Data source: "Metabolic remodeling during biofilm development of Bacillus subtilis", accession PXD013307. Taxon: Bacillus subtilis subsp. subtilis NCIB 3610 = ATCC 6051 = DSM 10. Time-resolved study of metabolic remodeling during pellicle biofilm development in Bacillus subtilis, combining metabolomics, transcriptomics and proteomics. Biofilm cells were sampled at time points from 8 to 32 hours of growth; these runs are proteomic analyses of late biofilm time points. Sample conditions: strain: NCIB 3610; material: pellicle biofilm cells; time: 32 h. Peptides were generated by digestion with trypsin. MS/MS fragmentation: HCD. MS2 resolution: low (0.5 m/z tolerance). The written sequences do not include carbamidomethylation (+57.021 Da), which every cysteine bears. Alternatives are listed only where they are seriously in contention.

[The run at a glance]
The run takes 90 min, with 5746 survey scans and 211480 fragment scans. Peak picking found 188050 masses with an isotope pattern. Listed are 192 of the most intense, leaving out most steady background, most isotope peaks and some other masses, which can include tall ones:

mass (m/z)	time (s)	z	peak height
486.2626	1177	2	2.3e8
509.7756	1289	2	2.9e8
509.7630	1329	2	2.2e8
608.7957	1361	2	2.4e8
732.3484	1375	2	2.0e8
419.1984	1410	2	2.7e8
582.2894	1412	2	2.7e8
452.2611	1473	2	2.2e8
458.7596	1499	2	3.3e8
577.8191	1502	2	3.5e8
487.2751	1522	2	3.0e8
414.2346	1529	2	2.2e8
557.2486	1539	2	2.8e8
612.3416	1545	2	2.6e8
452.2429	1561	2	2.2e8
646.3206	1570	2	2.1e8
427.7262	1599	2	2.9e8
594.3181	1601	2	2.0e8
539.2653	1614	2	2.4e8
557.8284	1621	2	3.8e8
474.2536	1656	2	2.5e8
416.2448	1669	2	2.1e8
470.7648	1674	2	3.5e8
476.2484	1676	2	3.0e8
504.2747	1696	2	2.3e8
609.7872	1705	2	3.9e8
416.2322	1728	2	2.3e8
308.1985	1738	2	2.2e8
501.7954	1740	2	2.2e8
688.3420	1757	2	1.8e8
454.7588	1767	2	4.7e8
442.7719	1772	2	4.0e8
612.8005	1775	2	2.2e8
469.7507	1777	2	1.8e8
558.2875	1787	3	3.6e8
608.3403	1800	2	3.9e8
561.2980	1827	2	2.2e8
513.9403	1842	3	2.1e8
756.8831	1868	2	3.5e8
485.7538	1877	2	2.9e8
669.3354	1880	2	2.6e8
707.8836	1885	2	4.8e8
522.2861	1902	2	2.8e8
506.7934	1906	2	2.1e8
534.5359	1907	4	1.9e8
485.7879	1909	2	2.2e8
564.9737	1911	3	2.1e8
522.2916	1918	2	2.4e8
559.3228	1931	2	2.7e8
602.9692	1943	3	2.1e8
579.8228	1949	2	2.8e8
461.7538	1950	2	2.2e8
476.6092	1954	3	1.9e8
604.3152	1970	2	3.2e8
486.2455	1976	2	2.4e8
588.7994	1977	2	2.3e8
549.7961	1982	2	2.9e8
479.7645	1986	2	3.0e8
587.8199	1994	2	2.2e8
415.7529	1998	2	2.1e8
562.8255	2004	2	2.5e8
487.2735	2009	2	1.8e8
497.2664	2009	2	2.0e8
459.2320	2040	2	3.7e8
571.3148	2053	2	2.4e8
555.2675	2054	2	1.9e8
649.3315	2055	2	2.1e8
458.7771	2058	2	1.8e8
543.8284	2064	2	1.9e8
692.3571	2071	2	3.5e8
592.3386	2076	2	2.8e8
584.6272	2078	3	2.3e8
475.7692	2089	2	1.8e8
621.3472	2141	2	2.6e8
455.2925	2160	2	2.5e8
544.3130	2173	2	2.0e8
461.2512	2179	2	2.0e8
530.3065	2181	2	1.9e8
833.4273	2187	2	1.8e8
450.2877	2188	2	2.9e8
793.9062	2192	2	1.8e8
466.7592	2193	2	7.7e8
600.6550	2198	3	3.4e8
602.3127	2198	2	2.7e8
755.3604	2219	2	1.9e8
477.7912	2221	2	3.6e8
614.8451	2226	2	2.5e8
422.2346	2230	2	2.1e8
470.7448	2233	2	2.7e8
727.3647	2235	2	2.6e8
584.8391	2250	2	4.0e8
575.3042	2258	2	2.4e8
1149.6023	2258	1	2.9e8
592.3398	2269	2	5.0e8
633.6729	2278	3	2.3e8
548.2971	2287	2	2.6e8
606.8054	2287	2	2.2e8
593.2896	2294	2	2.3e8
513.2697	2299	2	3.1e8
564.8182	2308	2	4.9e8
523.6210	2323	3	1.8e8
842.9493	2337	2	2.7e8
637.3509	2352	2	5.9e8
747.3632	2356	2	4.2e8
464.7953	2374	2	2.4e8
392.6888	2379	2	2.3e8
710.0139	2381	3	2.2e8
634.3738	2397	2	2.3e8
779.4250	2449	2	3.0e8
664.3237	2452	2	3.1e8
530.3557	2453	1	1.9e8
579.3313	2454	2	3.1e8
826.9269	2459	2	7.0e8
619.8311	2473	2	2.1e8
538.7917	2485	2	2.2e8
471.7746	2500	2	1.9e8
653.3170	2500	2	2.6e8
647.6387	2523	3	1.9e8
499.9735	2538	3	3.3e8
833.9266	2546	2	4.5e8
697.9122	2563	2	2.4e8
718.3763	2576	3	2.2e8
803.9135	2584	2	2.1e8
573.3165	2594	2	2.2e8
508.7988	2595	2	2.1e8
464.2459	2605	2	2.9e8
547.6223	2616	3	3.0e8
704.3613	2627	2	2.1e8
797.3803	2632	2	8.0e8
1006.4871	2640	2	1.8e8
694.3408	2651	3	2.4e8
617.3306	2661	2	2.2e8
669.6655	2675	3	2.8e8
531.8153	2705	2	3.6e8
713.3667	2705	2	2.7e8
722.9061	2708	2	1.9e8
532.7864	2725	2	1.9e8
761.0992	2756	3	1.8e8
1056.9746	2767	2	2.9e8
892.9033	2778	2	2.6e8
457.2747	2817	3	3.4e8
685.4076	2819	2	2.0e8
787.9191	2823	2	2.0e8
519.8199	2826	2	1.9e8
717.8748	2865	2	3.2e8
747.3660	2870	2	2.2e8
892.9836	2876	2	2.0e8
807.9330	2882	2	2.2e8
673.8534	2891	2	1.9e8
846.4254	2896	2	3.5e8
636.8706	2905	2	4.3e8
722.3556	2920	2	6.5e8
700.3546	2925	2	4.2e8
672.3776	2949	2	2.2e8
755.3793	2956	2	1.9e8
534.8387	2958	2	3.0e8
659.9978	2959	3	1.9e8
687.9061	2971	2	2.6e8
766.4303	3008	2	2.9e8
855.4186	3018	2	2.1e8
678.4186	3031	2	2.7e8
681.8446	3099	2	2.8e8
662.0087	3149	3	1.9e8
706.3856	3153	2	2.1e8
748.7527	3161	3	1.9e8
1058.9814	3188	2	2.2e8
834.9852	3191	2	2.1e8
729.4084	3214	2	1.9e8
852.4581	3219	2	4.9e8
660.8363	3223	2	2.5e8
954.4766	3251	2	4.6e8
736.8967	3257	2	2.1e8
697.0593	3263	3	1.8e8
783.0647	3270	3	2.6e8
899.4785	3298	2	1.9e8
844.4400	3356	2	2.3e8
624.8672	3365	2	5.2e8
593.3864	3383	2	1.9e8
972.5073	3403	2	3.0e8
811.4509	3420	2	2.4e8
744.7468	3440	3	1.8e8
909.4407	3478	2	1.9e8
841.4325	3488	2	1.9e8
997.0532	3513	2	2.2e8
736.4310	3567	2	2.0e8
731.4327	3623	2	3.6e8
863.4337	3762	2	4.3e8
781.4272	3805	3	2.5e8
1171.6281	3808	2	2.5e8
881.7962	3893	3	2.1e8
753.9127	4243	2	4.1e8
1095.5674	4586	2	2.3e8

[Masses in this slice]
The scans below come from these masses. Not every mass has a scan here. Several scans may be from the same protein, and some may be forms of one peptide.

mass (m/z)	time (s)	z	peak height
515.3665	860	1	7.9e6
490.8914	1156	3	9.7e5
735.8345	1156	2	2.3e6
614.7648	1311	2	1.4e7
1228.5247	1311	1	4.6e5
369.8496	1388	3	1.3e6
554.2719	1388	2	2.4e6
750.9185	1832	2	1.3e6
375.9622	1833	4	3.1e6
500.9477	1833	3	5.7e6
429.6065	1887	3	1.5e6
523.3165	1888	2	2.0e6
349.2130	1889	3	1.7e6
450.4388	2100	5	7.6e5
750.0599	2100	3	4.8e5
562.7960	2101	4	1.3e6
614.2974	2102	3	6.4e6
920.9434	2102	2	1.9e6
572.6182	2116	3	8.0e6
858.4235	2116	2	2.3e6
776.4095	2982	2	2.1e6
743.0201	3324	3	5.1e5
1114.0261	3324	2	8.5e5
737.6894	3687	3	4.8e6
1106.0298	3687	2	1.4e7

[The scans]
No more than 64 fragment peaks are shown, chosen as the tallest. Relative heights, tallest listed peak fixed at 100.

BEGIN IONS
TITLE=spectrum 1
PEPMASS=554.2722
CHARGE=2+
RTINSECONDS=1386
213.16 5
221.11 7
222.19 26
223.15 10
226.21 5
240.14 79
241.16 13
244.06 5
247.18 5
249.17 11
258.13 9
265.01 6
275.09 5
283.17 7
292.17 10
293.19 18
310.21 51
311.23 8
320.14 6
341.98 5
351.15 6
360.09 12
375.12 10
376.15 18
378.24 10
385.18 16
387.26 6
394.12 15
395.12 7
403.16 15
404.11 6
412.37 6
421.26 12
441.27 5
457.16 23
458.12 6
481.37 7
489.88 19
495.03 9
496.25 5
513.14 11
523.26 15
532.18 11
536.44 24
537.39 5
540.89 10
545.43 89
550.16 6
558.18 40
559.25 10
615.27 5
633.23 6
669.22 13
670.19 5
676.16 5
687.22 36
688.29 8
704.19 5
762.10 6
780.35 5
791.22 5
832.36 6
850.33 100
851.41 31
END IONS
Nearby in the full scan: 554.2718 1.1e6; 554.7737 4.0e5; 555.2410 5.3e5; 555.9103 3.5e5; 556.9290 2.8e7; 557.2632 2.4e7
Candidate peptides:
1. EKYETFYK (99%)
From: Chaperone protein HtpG (htpG, P46208)
Ions assigned: b2-18 at 240.14 | b2 at 258.13 | y2-18 at 292.17 | y2 at 310.21 | b3-18 at 403.16 | b3 at 421.26 | y3 at 457.16 | y3 13C at 458.12 | y7^2+ at 489.88 | b4-18 at 532.18 | p-18^2+ at 545.43 | b4 at 550.16 | y4 at 558.18 | y4 13C at 559.25 | b5-18 at 633.23 | y5-18 at 669.22 | y5 at 687.22 | y5 13C at 688.29 | b6-18 at 780.35 | y6-18 at 832.36 | y6 at 850.33 | y6 13C at 851.41

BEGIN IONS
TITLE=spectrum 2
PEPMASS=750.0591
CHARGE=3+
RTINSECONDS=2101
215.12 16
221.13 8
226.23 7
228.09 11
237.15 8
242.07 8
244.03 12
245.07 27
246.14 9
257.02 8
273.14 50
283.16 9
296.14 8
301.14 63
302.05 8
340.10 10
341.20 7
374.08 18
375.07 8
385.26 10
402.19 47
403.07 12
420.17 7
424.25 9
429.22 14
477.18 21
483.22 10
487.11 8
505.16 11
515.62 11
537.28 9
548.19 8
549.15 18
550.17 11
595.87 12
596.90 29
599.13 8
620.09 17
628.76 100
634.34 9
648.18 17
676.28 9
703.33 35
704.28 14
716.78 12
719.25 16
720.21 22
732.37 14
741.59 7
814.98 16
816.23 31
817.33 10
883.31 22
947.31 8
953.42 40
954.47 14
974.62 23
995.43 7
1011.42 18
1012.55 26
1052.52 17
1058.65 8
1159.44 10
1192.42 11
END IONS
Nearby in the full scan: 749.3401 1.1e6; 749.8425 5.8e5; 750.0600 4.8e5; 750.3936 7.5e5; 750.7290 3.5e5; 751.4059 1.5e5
Candidate peptides:
1. HYGFDKPLTHVHISVDGAVR (99%)
From: Chaperone protein HtpG (htpG, P46208)
Ions assigned: y2-17 at 257.02 | a2 at 273.14 | b2-18 at 283.16 | b2 at 301.14 | b3-18 at 340.10 | y4 at 402.19 | y4 13C at 403.07 | a4 or y9^2+ at 477.18 | b4-18 at 487.11 | b4 at 505.16 | b5 at 620.09 | b11^2+ at 648.18 | y7 at 703.33 | y7 13C at 704.28 | b12^2+ at 716.78 | y15^2+ at 814.98 | y9 at 953.42 | y9 13C at 954.47 | y18^2+ at 974.62 | y10 at 1052.52

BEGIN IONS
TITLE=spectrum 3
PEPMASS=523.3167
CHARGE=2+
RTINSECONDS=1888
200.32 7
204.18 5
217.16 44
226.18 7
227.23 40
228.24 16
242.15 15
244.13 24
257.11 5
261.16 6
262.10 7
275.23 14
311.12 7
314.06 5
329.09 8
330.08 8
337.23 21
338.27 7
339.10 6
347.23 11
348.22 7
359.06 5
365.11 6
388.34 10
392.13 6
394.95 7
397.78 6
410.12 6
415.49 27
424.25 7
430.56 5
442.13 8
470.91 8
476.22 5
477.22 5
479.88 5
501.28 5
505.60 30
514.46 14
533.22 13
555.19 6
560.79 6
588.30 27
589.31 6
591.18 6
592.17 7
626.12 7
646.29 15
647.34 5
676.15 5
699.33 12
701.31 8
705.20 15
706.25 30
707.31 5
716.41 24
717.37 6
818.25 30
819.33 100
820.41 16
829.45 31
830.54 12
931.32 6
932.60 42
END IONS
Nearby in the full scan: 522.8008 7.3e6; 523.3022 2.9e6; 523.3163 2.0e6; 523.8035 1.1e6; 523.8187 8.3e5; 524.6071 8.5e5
Candidate peptides:
1. SELQSLLKK (99%)
From: Chaperone protein HtpG (htpG, P46208)
Ions assigned: b2 at 217.16 | y2-18 at 257.11 | y2 at 275.23 | y3 at 388.34 | y7^2+ at 415.49 | y8-18^2+ at 470.91 | y4 at 501.28 | p-18^2+ at 514.46 | y5 at 588.30 | y5 13C at 589.31 | y6-17 at 699.33 | y6 at 716.41 | y6 13C at 717.37 | y7 at 829.45 | y7 13C at 830.54

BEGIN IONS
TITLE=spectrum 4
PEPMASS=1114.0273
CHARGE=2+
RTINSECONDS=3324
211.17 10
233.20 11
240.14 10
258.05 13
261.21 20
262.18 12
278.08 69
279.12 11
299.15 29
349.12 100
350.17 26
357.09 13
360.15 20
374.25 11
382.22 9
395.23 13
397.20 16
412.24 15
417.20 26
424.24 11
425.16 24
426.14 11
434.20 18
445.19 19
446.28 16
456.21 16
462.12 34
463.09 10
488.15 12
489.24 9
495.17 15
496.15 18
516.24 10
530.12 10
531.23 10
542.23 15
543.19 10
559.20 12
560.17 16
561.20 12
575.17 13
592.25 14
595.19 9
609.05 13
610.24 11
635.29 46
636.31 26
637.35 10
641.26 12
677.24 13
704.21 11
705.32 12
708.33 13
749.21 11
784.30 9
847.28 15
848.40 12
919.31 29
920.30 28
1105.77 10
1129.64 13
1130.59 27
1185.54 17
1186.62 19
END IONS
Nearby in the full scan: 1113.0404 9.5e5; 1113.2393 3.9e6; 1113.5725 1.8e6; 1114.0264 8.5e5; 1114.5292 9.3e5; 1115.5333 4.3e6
Candidate peptides:
1. YNAILFVPENM[+15.9949]PFDYYSK (90%)
From: Chaperone protein HtpG (htpG, P46208)
Ions assigned: b2 at 278.08 | b3 at 349.12 | b3 13C at 350.17 | y3 at 397.20 | a4 at 434.20 | b4-17 at 445.19 | b4 at 462.12 | b4 13C at 463.09 | y4-18 at 542.23 | y4 at 560.17 | b5 at 575.17 | b6-17 at 705.32 | y7 at 919.31

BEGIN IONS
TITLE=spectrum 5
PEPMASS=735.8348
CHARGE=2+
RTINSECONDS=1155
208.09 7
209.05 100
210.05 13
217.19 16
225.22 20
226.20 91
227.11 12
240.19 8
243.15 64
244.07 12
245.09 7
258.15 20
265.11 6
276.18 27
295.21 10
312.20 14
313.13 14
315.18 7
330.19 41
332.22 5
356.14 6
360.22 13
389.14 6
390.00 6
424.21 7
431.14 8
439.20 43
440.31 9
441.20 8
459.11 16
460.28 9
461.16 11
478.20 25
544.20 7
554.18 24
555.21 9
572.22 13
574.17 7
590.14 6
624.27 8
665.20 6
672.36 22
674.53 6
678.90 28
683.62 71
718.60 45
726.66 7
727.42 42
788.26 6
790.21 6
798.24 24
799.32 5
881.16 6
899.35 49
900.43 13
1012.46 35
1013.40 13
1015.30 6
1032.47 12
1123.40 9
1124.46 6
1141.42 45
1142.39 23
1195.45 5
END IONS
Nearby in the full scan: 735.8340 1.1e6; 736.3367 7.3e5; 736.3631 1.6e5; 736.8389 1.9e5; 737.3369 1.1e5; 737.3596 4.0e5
Candidate peptides:
1. NKSELTDEDYEK (99%)
From: Chaperone protein HtpG (htpG, P46208)
Ions assigned: b2-18 at 225.22 | b2-17 at 226.20 | b2 at 243.15 | y2-18 at 258.15 | y2 at 276.18 | b3-18 at 312.20 | b3 at 330.19 | a4 at 431.14 | y3 at 439.20 | y3 13C at 440.31 | b4 at 459.11 | a5 at 544.20 | y4 at 554.18 | b5 at 572.22 | y5-18 at 665.20 | y11^2+ at 678.90 | b7 at 788.26 | y6 at 798.24 | y6 13C at 799.32 | y7 at 899.35 | y8 at 1012.46 | y8 13C at 1013.40 | b9-17 at 1015.30 | b9 at 1032.47 | y9-18 at 1123.40 | y9 at 1141.42 | y9 13C at 1142.39 | b10 at 1195.45

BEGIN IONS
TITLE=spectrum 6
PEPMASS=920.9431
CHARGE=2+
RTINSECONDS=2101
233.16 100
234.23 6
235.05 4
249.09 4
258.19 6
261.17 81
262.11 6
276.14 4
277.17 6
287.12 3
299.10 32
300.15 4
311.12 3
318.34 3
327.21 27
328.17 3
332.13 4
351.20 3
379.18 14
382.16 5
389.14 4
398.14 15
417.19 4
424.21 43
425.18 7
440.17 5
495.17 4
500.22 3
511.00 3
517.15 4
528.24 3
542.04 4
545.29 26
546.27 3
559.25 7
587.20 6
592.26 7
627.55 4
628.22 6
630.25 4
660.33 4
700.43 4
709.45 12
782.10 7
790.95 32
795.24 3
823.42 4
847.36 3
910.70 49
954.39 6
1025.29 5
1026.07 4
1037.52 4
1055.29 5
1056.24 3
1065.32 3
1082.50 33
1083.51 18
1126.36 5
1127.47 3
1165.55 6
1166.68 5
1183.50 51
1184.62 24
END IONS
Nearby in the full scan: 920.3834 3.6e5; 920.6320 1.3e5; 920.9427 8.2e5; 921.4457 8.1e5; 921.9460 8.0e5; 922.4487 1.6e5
Candidate peptides:
1. FIYYATGDSYDRIEK (99%)
From: Chaperone protein HtpG (htpG, P46208)
Ions assigned: a2 at 233.16 | y2-18 at 258.19 | b2 at 261.17 | y2 at 276.14 | y3 at 389.14 | b3 at 424.21 | b3 13C at 425.18 | y4-17 at 528.24 | y4 at 545.29 | y4 13C at 546.27 | a4 at 559.25 | b4 at 587.20 | y10^2+ at 592.26 | a5 at 630.25 | y5 at 660.33 | y12^2+ at 709.45 | y13^2+ at 790.95 | y6 at 823.42 | y14^2+ at 847.36 | y7 at 910.70 | y9 at 1082.50 | y9 13C at 1083.51 | y10-18 at 1165.55 | y10-18 13C at 1166.68 | y10 at 1183.50 | y10 13C at 1184.62

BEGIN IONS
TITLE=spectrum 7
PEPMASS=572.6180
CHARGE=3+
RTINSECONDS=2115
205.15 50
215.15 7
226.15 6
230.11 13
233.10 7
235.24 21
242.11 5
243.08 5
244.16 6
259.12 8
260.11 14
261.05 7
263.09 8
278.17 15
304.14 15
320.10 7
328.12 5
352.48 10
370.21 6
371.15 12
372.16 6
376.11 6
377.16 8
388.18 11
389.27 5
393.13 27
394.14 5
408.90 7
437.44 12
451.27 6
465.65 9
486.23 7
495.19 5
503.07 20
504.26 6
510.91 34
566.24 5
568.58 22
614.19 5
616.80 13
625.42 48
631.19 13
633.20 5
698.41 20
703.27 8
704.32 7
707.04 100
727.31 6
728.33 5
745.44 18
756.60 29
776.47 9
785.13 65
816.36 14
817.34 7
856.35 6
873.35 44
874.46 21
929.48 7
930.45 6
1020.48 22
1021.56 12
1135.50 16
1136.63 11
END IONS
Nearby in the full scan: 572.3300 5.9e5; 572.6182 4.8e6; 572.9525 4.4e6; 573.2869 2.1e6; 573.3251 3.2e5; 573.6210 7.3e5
Candidate peptides:
1. FGVYNDFGANKDQLK (99%)
From: Chaperone protein HtpG (htpG, P46208)
Ions assigned: b2 at 205.15 | y2-18 at 242.11 | y2 at 260.11 | b3 at 304.14 | y3-18 at 370.21 | y3-17 at 371.15 | y3 at 388.18 | y7^2+ at 408.90 | y8^2+ at 437.44 | y4 at 503.07 | y4 13C at 504.26 | y9^2+ at 510.91 | y10^2+ at 568.58 | y5-17 at 614.19 | y11^2+ at 625.42 | y5 at 631.19 | y12^2+ at 707.04 | y6-18 at 727.31 | y6 at 745.44 | y13^2+ at 756.60 | b14-18^2+ or y14-17^2+ at 776.47 | y14^2+ or b14^2+ at 785.13 | y7 at 816.36 | y7 13C at 817.34 | y8-17 at 856.35 | y8 at 873.35 | y8 13C at 874.46 | y9 at 1020.48 | y9 13C at 1021.56 | y10 at 1135.50 | y10 13C at 1136.63

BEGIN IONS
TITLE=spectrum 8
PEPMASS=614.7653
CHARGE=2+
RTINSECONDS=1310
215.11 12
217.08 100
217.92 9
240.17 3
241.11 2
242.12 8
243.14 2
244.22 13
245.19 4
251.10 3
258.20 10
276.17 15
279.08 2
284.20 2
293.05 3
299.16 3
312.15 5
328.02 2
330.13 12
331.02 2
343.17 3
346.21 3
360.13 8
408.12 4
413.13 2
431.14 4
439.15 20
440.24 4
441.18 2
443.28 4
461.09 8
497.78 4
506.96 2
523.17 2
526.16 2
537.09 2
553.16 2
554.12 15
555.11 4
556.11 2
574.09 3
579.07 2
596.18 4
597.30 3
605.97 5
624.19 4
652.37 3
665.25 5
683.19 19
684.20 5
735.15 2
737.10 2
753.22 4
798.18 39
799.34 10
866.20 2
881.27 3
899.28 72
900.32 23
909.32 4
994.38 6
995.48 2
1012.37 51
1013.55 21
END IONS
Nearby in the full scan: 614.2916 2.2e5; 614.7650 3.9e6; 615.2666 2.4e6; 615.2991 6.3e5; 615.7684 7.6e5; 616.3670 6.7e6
Compared with scan 5, this peptide measures about 242.14 Da lighter. Recurring here: that scan's y2, y3, y4, y6, y7 and y8. Moved by the same mass: scan 5's b4 to 217.08 (b2 here), b5 to 330.13 (b3 here).
Candidate peptides:
1. SELTDEDYEK (99%)
From: Chaperone protein HtpG (htpG, P46208)
Ions assigned: b2 at 217.08 | y2 at 276.17 | b3-18 at 312.15 | b3 at 330.13 | b4-18 at 413.13 | b4 at 431.14 | y3 at 439.15 | y3 13C at 440.24 | y4-17 at 537.09 | y4 at 554.12 | y4 13C at 555.11 | y5-18 at 665.25 | y5 at 683.19 | y5 13C at 684.20 | y6 at 798.18 | y6 13C at 799.34 | y7-18 at 881.27 | y7 at 899.28 | y7 13C at 900.32 | y8-18 at 994.38 | y8-18 13C at 995.48 | y8 at 1012.37 | y8 13C at 1013.55

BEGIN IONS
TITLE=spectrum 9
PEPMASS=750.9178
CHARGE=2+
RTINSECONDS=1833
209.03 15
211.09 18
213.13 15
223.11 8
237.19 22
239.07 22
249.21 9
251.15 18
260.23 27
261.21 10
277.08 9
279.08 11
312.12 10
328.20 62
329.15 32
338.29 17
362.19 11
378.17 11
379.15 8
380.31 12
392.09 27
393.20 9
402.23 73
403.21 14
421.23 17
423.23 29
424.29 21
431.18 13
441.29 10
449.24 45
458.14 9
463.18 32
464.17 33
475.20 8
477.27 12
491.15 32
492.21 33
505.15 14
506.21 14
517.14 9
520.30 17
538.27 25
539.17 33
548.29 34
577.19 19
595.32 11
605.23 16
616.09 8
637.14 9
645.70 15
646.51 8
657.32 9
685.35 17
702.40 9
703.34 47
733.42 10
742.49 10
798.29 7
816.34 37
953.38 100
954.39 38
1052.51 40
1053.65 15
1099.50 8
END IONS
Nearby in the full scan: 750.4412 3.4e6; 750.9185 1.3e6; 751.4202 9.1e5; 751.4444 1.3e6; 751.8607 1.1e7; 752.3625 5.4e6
Against scan 2, the neutral mass is about 747.33 Da lighter. Recurring here: scan 2's y4, y7, y9 and y10.
Candidate peptides:
1. PLTHVHISVDGAVR (99%)
From: Chaperone protein HtpG (htpG, P46208)
Ions assigned: b2 at 211.09 | b3 at 312.12 | y3-17 at 328.20 | y4 at 402.23 | y4 13C at 403.21 | a4 at 421.23 | b4-18 at 431.18 | b4 at 449.24 | y9^2+ at 477.27 | y5 at 517.14 | a5 at 520.30 | b5 at 548.29 | y11^2+ at 595.32 | a6 at 657.32 | b6 at 685.35 | y13^2+ at 702.40 | y7 at 703.34 | y8 at 816.34 | y9 at 953.38 | y9 13C at 954.39 | y10 at 1052.51 | y10 13C at 1053.65 | b10 at 1099.50

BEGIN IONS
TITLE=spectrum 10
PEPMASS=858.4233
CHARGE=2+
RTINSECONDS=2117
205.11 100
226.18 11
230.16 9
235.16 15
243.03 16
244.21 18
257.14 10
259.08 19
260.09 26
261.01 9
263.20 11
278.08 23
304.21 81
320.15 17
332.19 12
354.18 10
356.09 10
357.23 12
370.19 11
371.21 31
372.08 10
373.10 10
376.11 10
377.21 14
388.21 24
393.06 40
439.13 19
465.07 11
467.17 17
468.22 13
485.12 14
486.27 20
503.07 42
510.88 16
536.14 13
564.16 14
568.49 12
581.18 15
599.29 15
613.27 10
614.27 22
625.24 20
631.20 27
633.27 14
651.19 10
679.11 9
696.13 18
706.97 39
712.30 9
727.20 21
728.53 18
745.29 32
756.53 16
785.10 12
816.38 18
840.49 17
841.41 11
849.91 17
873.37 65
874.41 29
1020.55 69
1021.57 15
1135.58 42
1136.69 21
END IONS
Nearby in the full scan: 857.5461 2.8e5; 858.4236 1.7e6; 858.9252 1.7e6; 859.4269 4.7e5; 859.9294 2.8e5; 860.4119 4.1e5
The same neutral mass as scan 7, in a different charge state and at about the same time. Recurring here: scan 7's y8, y9, y9^2+, y10, y10^2+, y11^2+, y12^2+ and y13^2+.
Candidate peptides:
1. FGVYNDFGANKDQLK (99%)
From: Chaperone protein HtpG (htpG, P46208)
Ions assigned: b2 at 205.11 | y2 at 260.09 | b3 at 304.21 | y3-18 at 370.19 | y3 at 388.21 | a4 at 439.13 | b4 at 467.17 | y4-18 at 485.12 | y4 at 503.07 | y9^2+ at 510.88 | b5-17 at 564.16 | y10^2+ at 568.49 | b5 at 581.18 | y5-18 at 613.27 | y5-17 at 614.27 | y11^2+ at 625.24 | y5 at 631.20 | b6-17 at 679.11 | b6 at 696.13 | y12^2+ at 706.97 | y6 at 745.29 | y13^2+ at 756.53 | y7 at 816.38 | y8 at 873.37 | y8 13C at 874.41 | y9 at 1020.55 | y9 13C at 1021.57 | y10 at 1135.58 | y10 13C at 1136.69

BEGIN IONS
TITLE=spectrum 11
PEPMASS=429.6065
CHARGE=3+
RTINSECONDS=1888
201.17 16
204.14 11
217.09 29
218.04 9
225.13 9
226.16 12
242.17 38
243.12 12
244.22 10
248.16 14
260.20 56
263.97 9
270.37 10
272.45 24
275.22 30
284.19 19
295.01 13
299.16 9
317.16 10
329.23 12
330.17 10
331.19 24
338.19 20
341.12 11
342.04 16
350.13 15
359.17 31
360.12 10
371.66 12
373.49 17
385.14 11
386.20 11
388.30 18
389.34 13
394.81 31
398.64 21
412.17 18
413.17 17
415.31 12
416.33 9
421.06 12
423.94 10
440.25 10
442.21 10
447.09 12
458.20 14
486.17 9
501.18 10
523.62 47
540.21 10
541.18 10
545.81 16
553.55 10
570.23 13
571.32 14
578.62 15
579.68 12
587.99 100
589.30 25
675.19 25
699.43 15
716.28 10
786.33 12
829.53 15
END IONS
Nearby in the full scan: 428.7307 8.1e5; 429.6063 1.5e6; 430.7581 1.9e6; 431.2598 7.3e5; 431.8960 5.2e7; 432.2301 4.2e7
Against scan 3, the neutral mass is about 241.18 Da heavier. The peaks in common include scan 3's y2, y3, y7 and y7^2+. Shifted by that mass: scan 3's b2 to 458.20 (b4 here).
Candidate peptides:
1. IKSELQSLLKK (99%)
From: Chaperone protein HtpG (htpG, P46208)
Ions assigned: b2-17 at 225.13 | b2 at 242.17 | y2 at 275.22 | b3 at 329.23 | y6^2+ at 359.17 | y3 at 388.30 | y7^2+ at 415.31 | b4-18 at 440.25 | b4 at 458.20 | y9^2+ at 523.62 | b5 at 571.32 | b6 at 699.43 | y7 at 829.53

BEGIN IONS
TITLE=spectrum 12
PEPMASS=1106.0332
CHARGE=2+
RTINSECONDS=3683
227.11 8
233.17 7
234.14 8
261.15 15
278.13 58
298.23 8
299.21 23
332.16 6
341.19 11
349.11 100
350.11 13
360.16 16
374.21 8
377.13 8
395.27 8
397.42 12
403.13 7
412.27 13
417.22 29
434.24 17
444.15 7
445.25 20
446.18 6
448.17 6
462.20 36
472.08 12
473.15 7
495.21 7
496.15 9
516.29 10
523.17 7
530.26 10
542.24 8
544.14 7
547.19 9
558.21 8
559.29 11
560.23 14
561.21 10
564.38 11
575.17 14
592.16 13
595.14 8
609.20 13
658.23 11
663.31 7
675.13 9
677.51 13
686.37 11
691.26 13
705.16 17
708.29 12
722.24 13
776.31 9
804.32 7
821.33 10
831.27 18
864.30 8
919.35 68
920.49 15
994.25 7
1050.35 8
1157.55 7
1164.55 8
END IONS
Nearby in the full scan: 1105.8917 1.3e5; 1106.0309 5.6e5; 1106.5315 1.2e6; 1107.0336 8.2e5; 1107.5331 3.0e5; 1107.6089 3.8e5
Against scan 4, the neutral mass is about 15.99 Da lighter. The peaks in common include scan 4's b2, b3, b4, b5, y4 and y7.
Candidate peptides:
1. YNAILFVPENMPFDYYSK (99%)
From: Chaperone protein HtpG (htpG, P46208)
Ions assigned: y2 at 234.14 | b2-17 at 261.15 | b2 at 278.13 | b3-17 at 332.16 | b3 at 349.11 | b3 13C at 350.11 | a4 at 434.24 | b4-18 at 444.15 | b4-17 at 445.25 | b4-17 13C at 446.18 | b4 at 462.20 | y4-18 at 542.24 | a5 at 547.19 | b5-17 at 558.21 | y4 at 560.23 | b5 at 575.17 | y5-17 at 658.23 | y5 at 675.13 | b6 at 722.24 | b7 at 821.33 | y7 at 919.35 | y7 13C at 920.49 | y8 at 1050.35 | y9 at 1164.55

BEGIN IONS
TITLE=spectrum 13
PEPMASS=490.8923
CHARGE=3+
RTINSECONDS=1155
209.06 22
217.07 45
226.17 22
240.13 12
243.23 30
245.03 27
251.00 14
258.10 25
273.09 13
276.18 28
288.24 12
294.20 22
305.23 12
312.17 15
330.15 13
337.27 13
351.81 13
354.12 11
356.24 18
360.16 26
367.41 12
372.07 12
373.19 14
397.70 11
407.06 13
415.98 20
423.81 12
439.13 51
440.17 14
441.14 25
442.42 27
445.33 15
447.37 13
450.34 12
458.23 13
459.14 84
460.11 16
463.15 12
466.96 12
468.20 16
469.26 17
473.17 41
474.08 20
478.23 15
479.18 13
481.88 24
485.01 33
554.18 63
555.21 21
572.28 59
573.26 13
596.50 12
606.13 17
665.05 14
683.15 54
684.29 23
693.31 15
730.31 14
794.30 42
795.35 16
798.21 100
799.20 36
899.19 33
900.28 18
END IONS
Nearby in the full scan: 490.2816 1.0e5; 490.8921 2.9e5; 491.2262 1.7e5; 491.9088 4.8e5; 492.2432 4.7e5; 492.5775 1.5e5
The same neutral mass as scan 5, in a different charge state and at about the same time. Recurring here: that scan's b3, b5, y2, y3, y4, y6 and y7.
Candidate peptides:
1. NKSELTDEDYEK (99%)
From: Chaperone protein HtpG (htpG, P46208)
Ions assigned: y2-18 at 258.10 | y2 at 276.18 | b3 at 330.15 | b6^2+ at 337.27 | y3 at 439.13 | y3 13C at 440.17 | b4-18 or y7-18^2+ at 441.14 | y7^2+ or b8-18^2+ at 450.34 | b4 or b8^2+ at 459.14 | p-18^3+ at 485.01 | y4 at 554.18 | b5 at 572.28 | b5 13C at 573.26 | y5 at 683.15 | y5 13C at 684.29 | y6 at 798.21 | y6 13C at 799.20 | y7 at 899.19 | y7 13C at 900.28

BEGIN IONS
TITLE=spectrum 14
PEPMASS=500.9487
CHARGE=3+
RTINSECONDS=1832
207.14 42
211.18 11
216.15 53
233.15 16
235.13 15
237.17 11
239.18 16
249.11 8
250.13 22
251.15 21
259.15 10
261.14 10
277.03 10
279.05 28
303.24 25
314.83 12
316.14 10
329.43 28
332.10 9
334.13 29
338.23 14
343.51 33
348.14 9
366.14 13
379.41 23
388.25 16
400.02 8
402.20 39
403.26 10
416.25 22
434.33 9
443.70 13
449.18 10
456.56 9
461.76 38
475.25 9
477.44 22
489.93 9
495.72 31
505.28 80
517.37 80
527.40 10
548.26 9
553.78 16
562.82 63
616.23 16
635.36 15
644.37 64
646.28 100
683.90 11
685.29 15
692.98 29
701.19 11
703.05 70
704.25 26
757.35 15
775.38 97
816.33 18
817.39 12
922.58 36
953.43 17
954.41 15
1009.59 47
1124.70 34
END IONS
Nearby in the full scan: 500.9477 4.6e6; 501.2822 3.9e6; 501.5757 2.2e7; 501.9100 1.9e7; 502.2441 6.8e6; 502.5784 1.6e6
The same neutral mass as scan 9, at another charge and at about the same time. Recurring here: scan 9's b4, b5, b6, y4, y5, y8, y9 and y9^2+.
Candidate peptides:
1. PLTHVHISVDGAVR (99%)
From: Chaperone protein HtpG (htpG, P46208)
Ions assigned: b2 at 211.18 | y5^2+ at 259.15 | b7^2+ or y8-18^2+ at 400.02 | y4 at 402.20 | y4 13C at 403.26 | b8-18^2+ at 434.33 | b8^2+ at 443.70 | b4 at 449.18 | y9^2+ at 477.44 | y5 at 517.37 | b5 at 548.26 | y6 at 616.23 | y12^2+ at 646.28 | b6 at 685.29 | y8 at 816.33 | y9 at 953.43

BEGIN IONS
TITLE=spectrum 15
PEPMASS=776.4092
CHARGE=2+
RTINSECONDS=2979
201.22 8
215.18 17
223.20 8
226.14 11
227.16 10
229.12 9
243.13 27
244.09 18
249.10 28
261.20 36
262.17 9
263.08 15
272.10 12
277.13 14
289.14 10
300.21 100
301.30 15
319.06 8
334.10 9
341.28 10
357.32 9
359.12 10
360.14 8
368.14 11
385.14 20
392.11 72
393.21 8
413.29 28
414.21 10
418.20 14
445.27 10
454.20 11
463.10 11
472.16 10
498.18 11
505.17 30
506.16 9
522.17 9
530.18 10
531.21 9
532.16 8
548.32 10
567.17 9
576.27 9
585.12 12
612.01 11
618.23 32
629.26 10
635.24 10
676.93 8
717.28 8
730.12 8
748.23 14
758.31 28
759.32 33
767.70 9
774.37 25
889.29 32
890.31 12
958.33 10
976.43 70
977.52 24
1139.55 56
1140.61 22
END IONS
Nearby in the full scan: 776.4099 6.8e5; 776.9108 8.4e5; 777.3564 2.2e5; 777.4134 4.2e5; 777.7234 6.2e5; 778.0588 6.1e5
Candidate peptides:
1. GLELYSN[+0.9840]GVLIMNK (99%)
From: Chaperone protein HtpG (htpG, P46208)
Ions assigned: y2-18 at 243.13 | y2 at 261.20 | a3 at 272.10 | b3 at 300.21 | a4 at 385.14 | y3 at 392.11 | y3 13C at 393.21 | b4 at 413.29 | b4 13C at 414.21 | y8^2+ at 445.27 | y4 at 505.17 | y4 13C at 506.16 | a5 at 548.32 | b5 at 576.27 | y5 at 618.23 | a6 at 635.24 | y6 at 717.28 | y7 at 774.37 | y8 at 889.29 | y8 13C at 890.31 | y9 at 976.43 | y9 13C at 977.52 | y10 at 1139.55 | y10 13C at 1140.61

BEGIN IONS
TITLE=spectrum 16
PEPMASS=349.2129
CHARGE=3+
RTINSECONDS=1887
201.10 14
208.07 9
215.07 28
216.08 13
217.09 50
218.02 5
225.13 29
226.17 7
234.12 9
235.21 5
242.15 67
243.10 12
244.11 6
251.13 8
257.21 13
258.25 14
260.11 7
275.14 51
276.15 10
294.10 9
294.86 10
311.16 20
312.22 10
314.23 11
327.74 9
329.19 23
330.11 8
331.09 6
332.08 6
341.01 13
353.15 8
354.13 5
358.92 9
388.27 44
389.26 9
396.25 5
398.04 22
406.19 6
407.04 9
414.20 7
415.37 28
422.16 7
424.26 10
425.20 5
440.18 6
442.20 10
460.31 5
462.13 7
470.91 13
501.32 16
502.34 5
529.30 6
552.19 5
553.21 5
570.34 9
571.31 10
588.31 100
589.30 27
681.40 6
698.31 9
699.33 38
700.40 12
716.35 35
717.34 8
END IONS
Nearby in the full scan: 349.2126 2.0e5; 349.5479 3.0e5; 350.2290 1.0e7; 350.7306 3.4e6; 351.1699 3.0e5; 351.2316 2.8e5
The same neutral mass as scan 3, in a different charge state and at about the same time. The peaks in common include that scan's b2, y2, y3, y4, y5, y6 and y7^2+.
Candidate peptides:
1. SELQSLLKK (99%)
From: Chaperone protein HtpG (htpG, P46208)
Ions assigned: b2 at 217.09 | y4^2+ at 251.13 | y2 at 275.14 | y5^2+ at 294.86 | y6^2+ at 358.92 | y3 at 388.27 | y3 13C at 389.26 | y7^2+ at 415.37 | b4-18 at 440.18 | y4 at 501.32 | y4 13C at 502.34 | y5 at 588.31 | y5 13C at 589.30 | y6 at 716.35 | y6 13C at 717.34

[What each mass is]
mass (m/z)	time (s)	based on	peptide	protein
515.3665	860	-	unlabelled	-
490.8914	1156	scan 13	NKSELTDEDYEK	htpG
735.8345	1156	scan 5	NKSELTDEDYEK	htpG
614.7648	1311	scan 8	SELTDEDYEK	htpG
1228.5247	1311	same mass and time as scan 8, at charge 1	SELTDEDYEK	htpG
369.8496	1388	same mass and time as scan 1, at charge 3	EKYETFYK	htpG
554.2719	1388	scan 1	EKYETFYK	htpG
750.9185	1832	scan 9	PLTHVHISVDGAVR	htpG
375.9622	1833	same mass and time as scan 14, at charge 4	PLTHVHISVDGAVR	htpG
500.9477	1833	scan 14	PLTHVHISVDGAVR	htpG
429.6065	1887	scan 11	IKSELQSLLKK	htpG
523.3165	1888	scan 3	SELQSLLKK	htpG
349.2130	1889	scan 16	SELQSLLKK	htpG
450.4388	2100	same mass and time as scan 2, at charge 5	HYGFDKPLTHVHISVDGAVR	htpG
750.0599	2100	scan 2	HYGFDKPLTHVHISVDGAVR	htpG
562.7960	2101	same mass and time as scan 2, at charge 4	HYGFDKPLTHVHISVDGAVR	htpG
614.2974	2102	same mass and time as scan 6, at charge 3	FIYYATGDSYDRIEK	htpG
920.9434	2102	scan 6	FIYYATGDSYDRIEK	htpG
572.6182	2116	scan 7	FGVYNDFGANKDQLK	htpG
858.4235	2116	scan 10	FGVYNDFGANKDQLK	htpG
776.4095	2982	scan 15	GLELYSN[+0.9840]GVLIMNK	htpG
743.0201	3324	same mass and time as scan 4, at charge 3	YNAILFVPENM[+15.9949]PFDYYSK	htpG
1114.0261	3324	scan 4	YNAILFVPENM[+15.9949]PFDYYSK	htpG
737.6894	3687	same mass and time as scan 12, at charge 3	YNAILFVPENMPFDYYSK	htpG
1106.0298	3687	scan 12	YNAILFVPENMPFDYYSK	htpG

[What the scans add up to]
- Scans 1, 2, 3, 4, 5, 6, 7, 8, 9, 10, 11, 12, 13, 14, 15 and 16: 11 peptides of Chaperone protein HtpG (htpG, P46208). These scans cover residues 242-253, 259-296, 301-314, 361-371, 374-381, 389-403 and 432-446 of its 626 residues.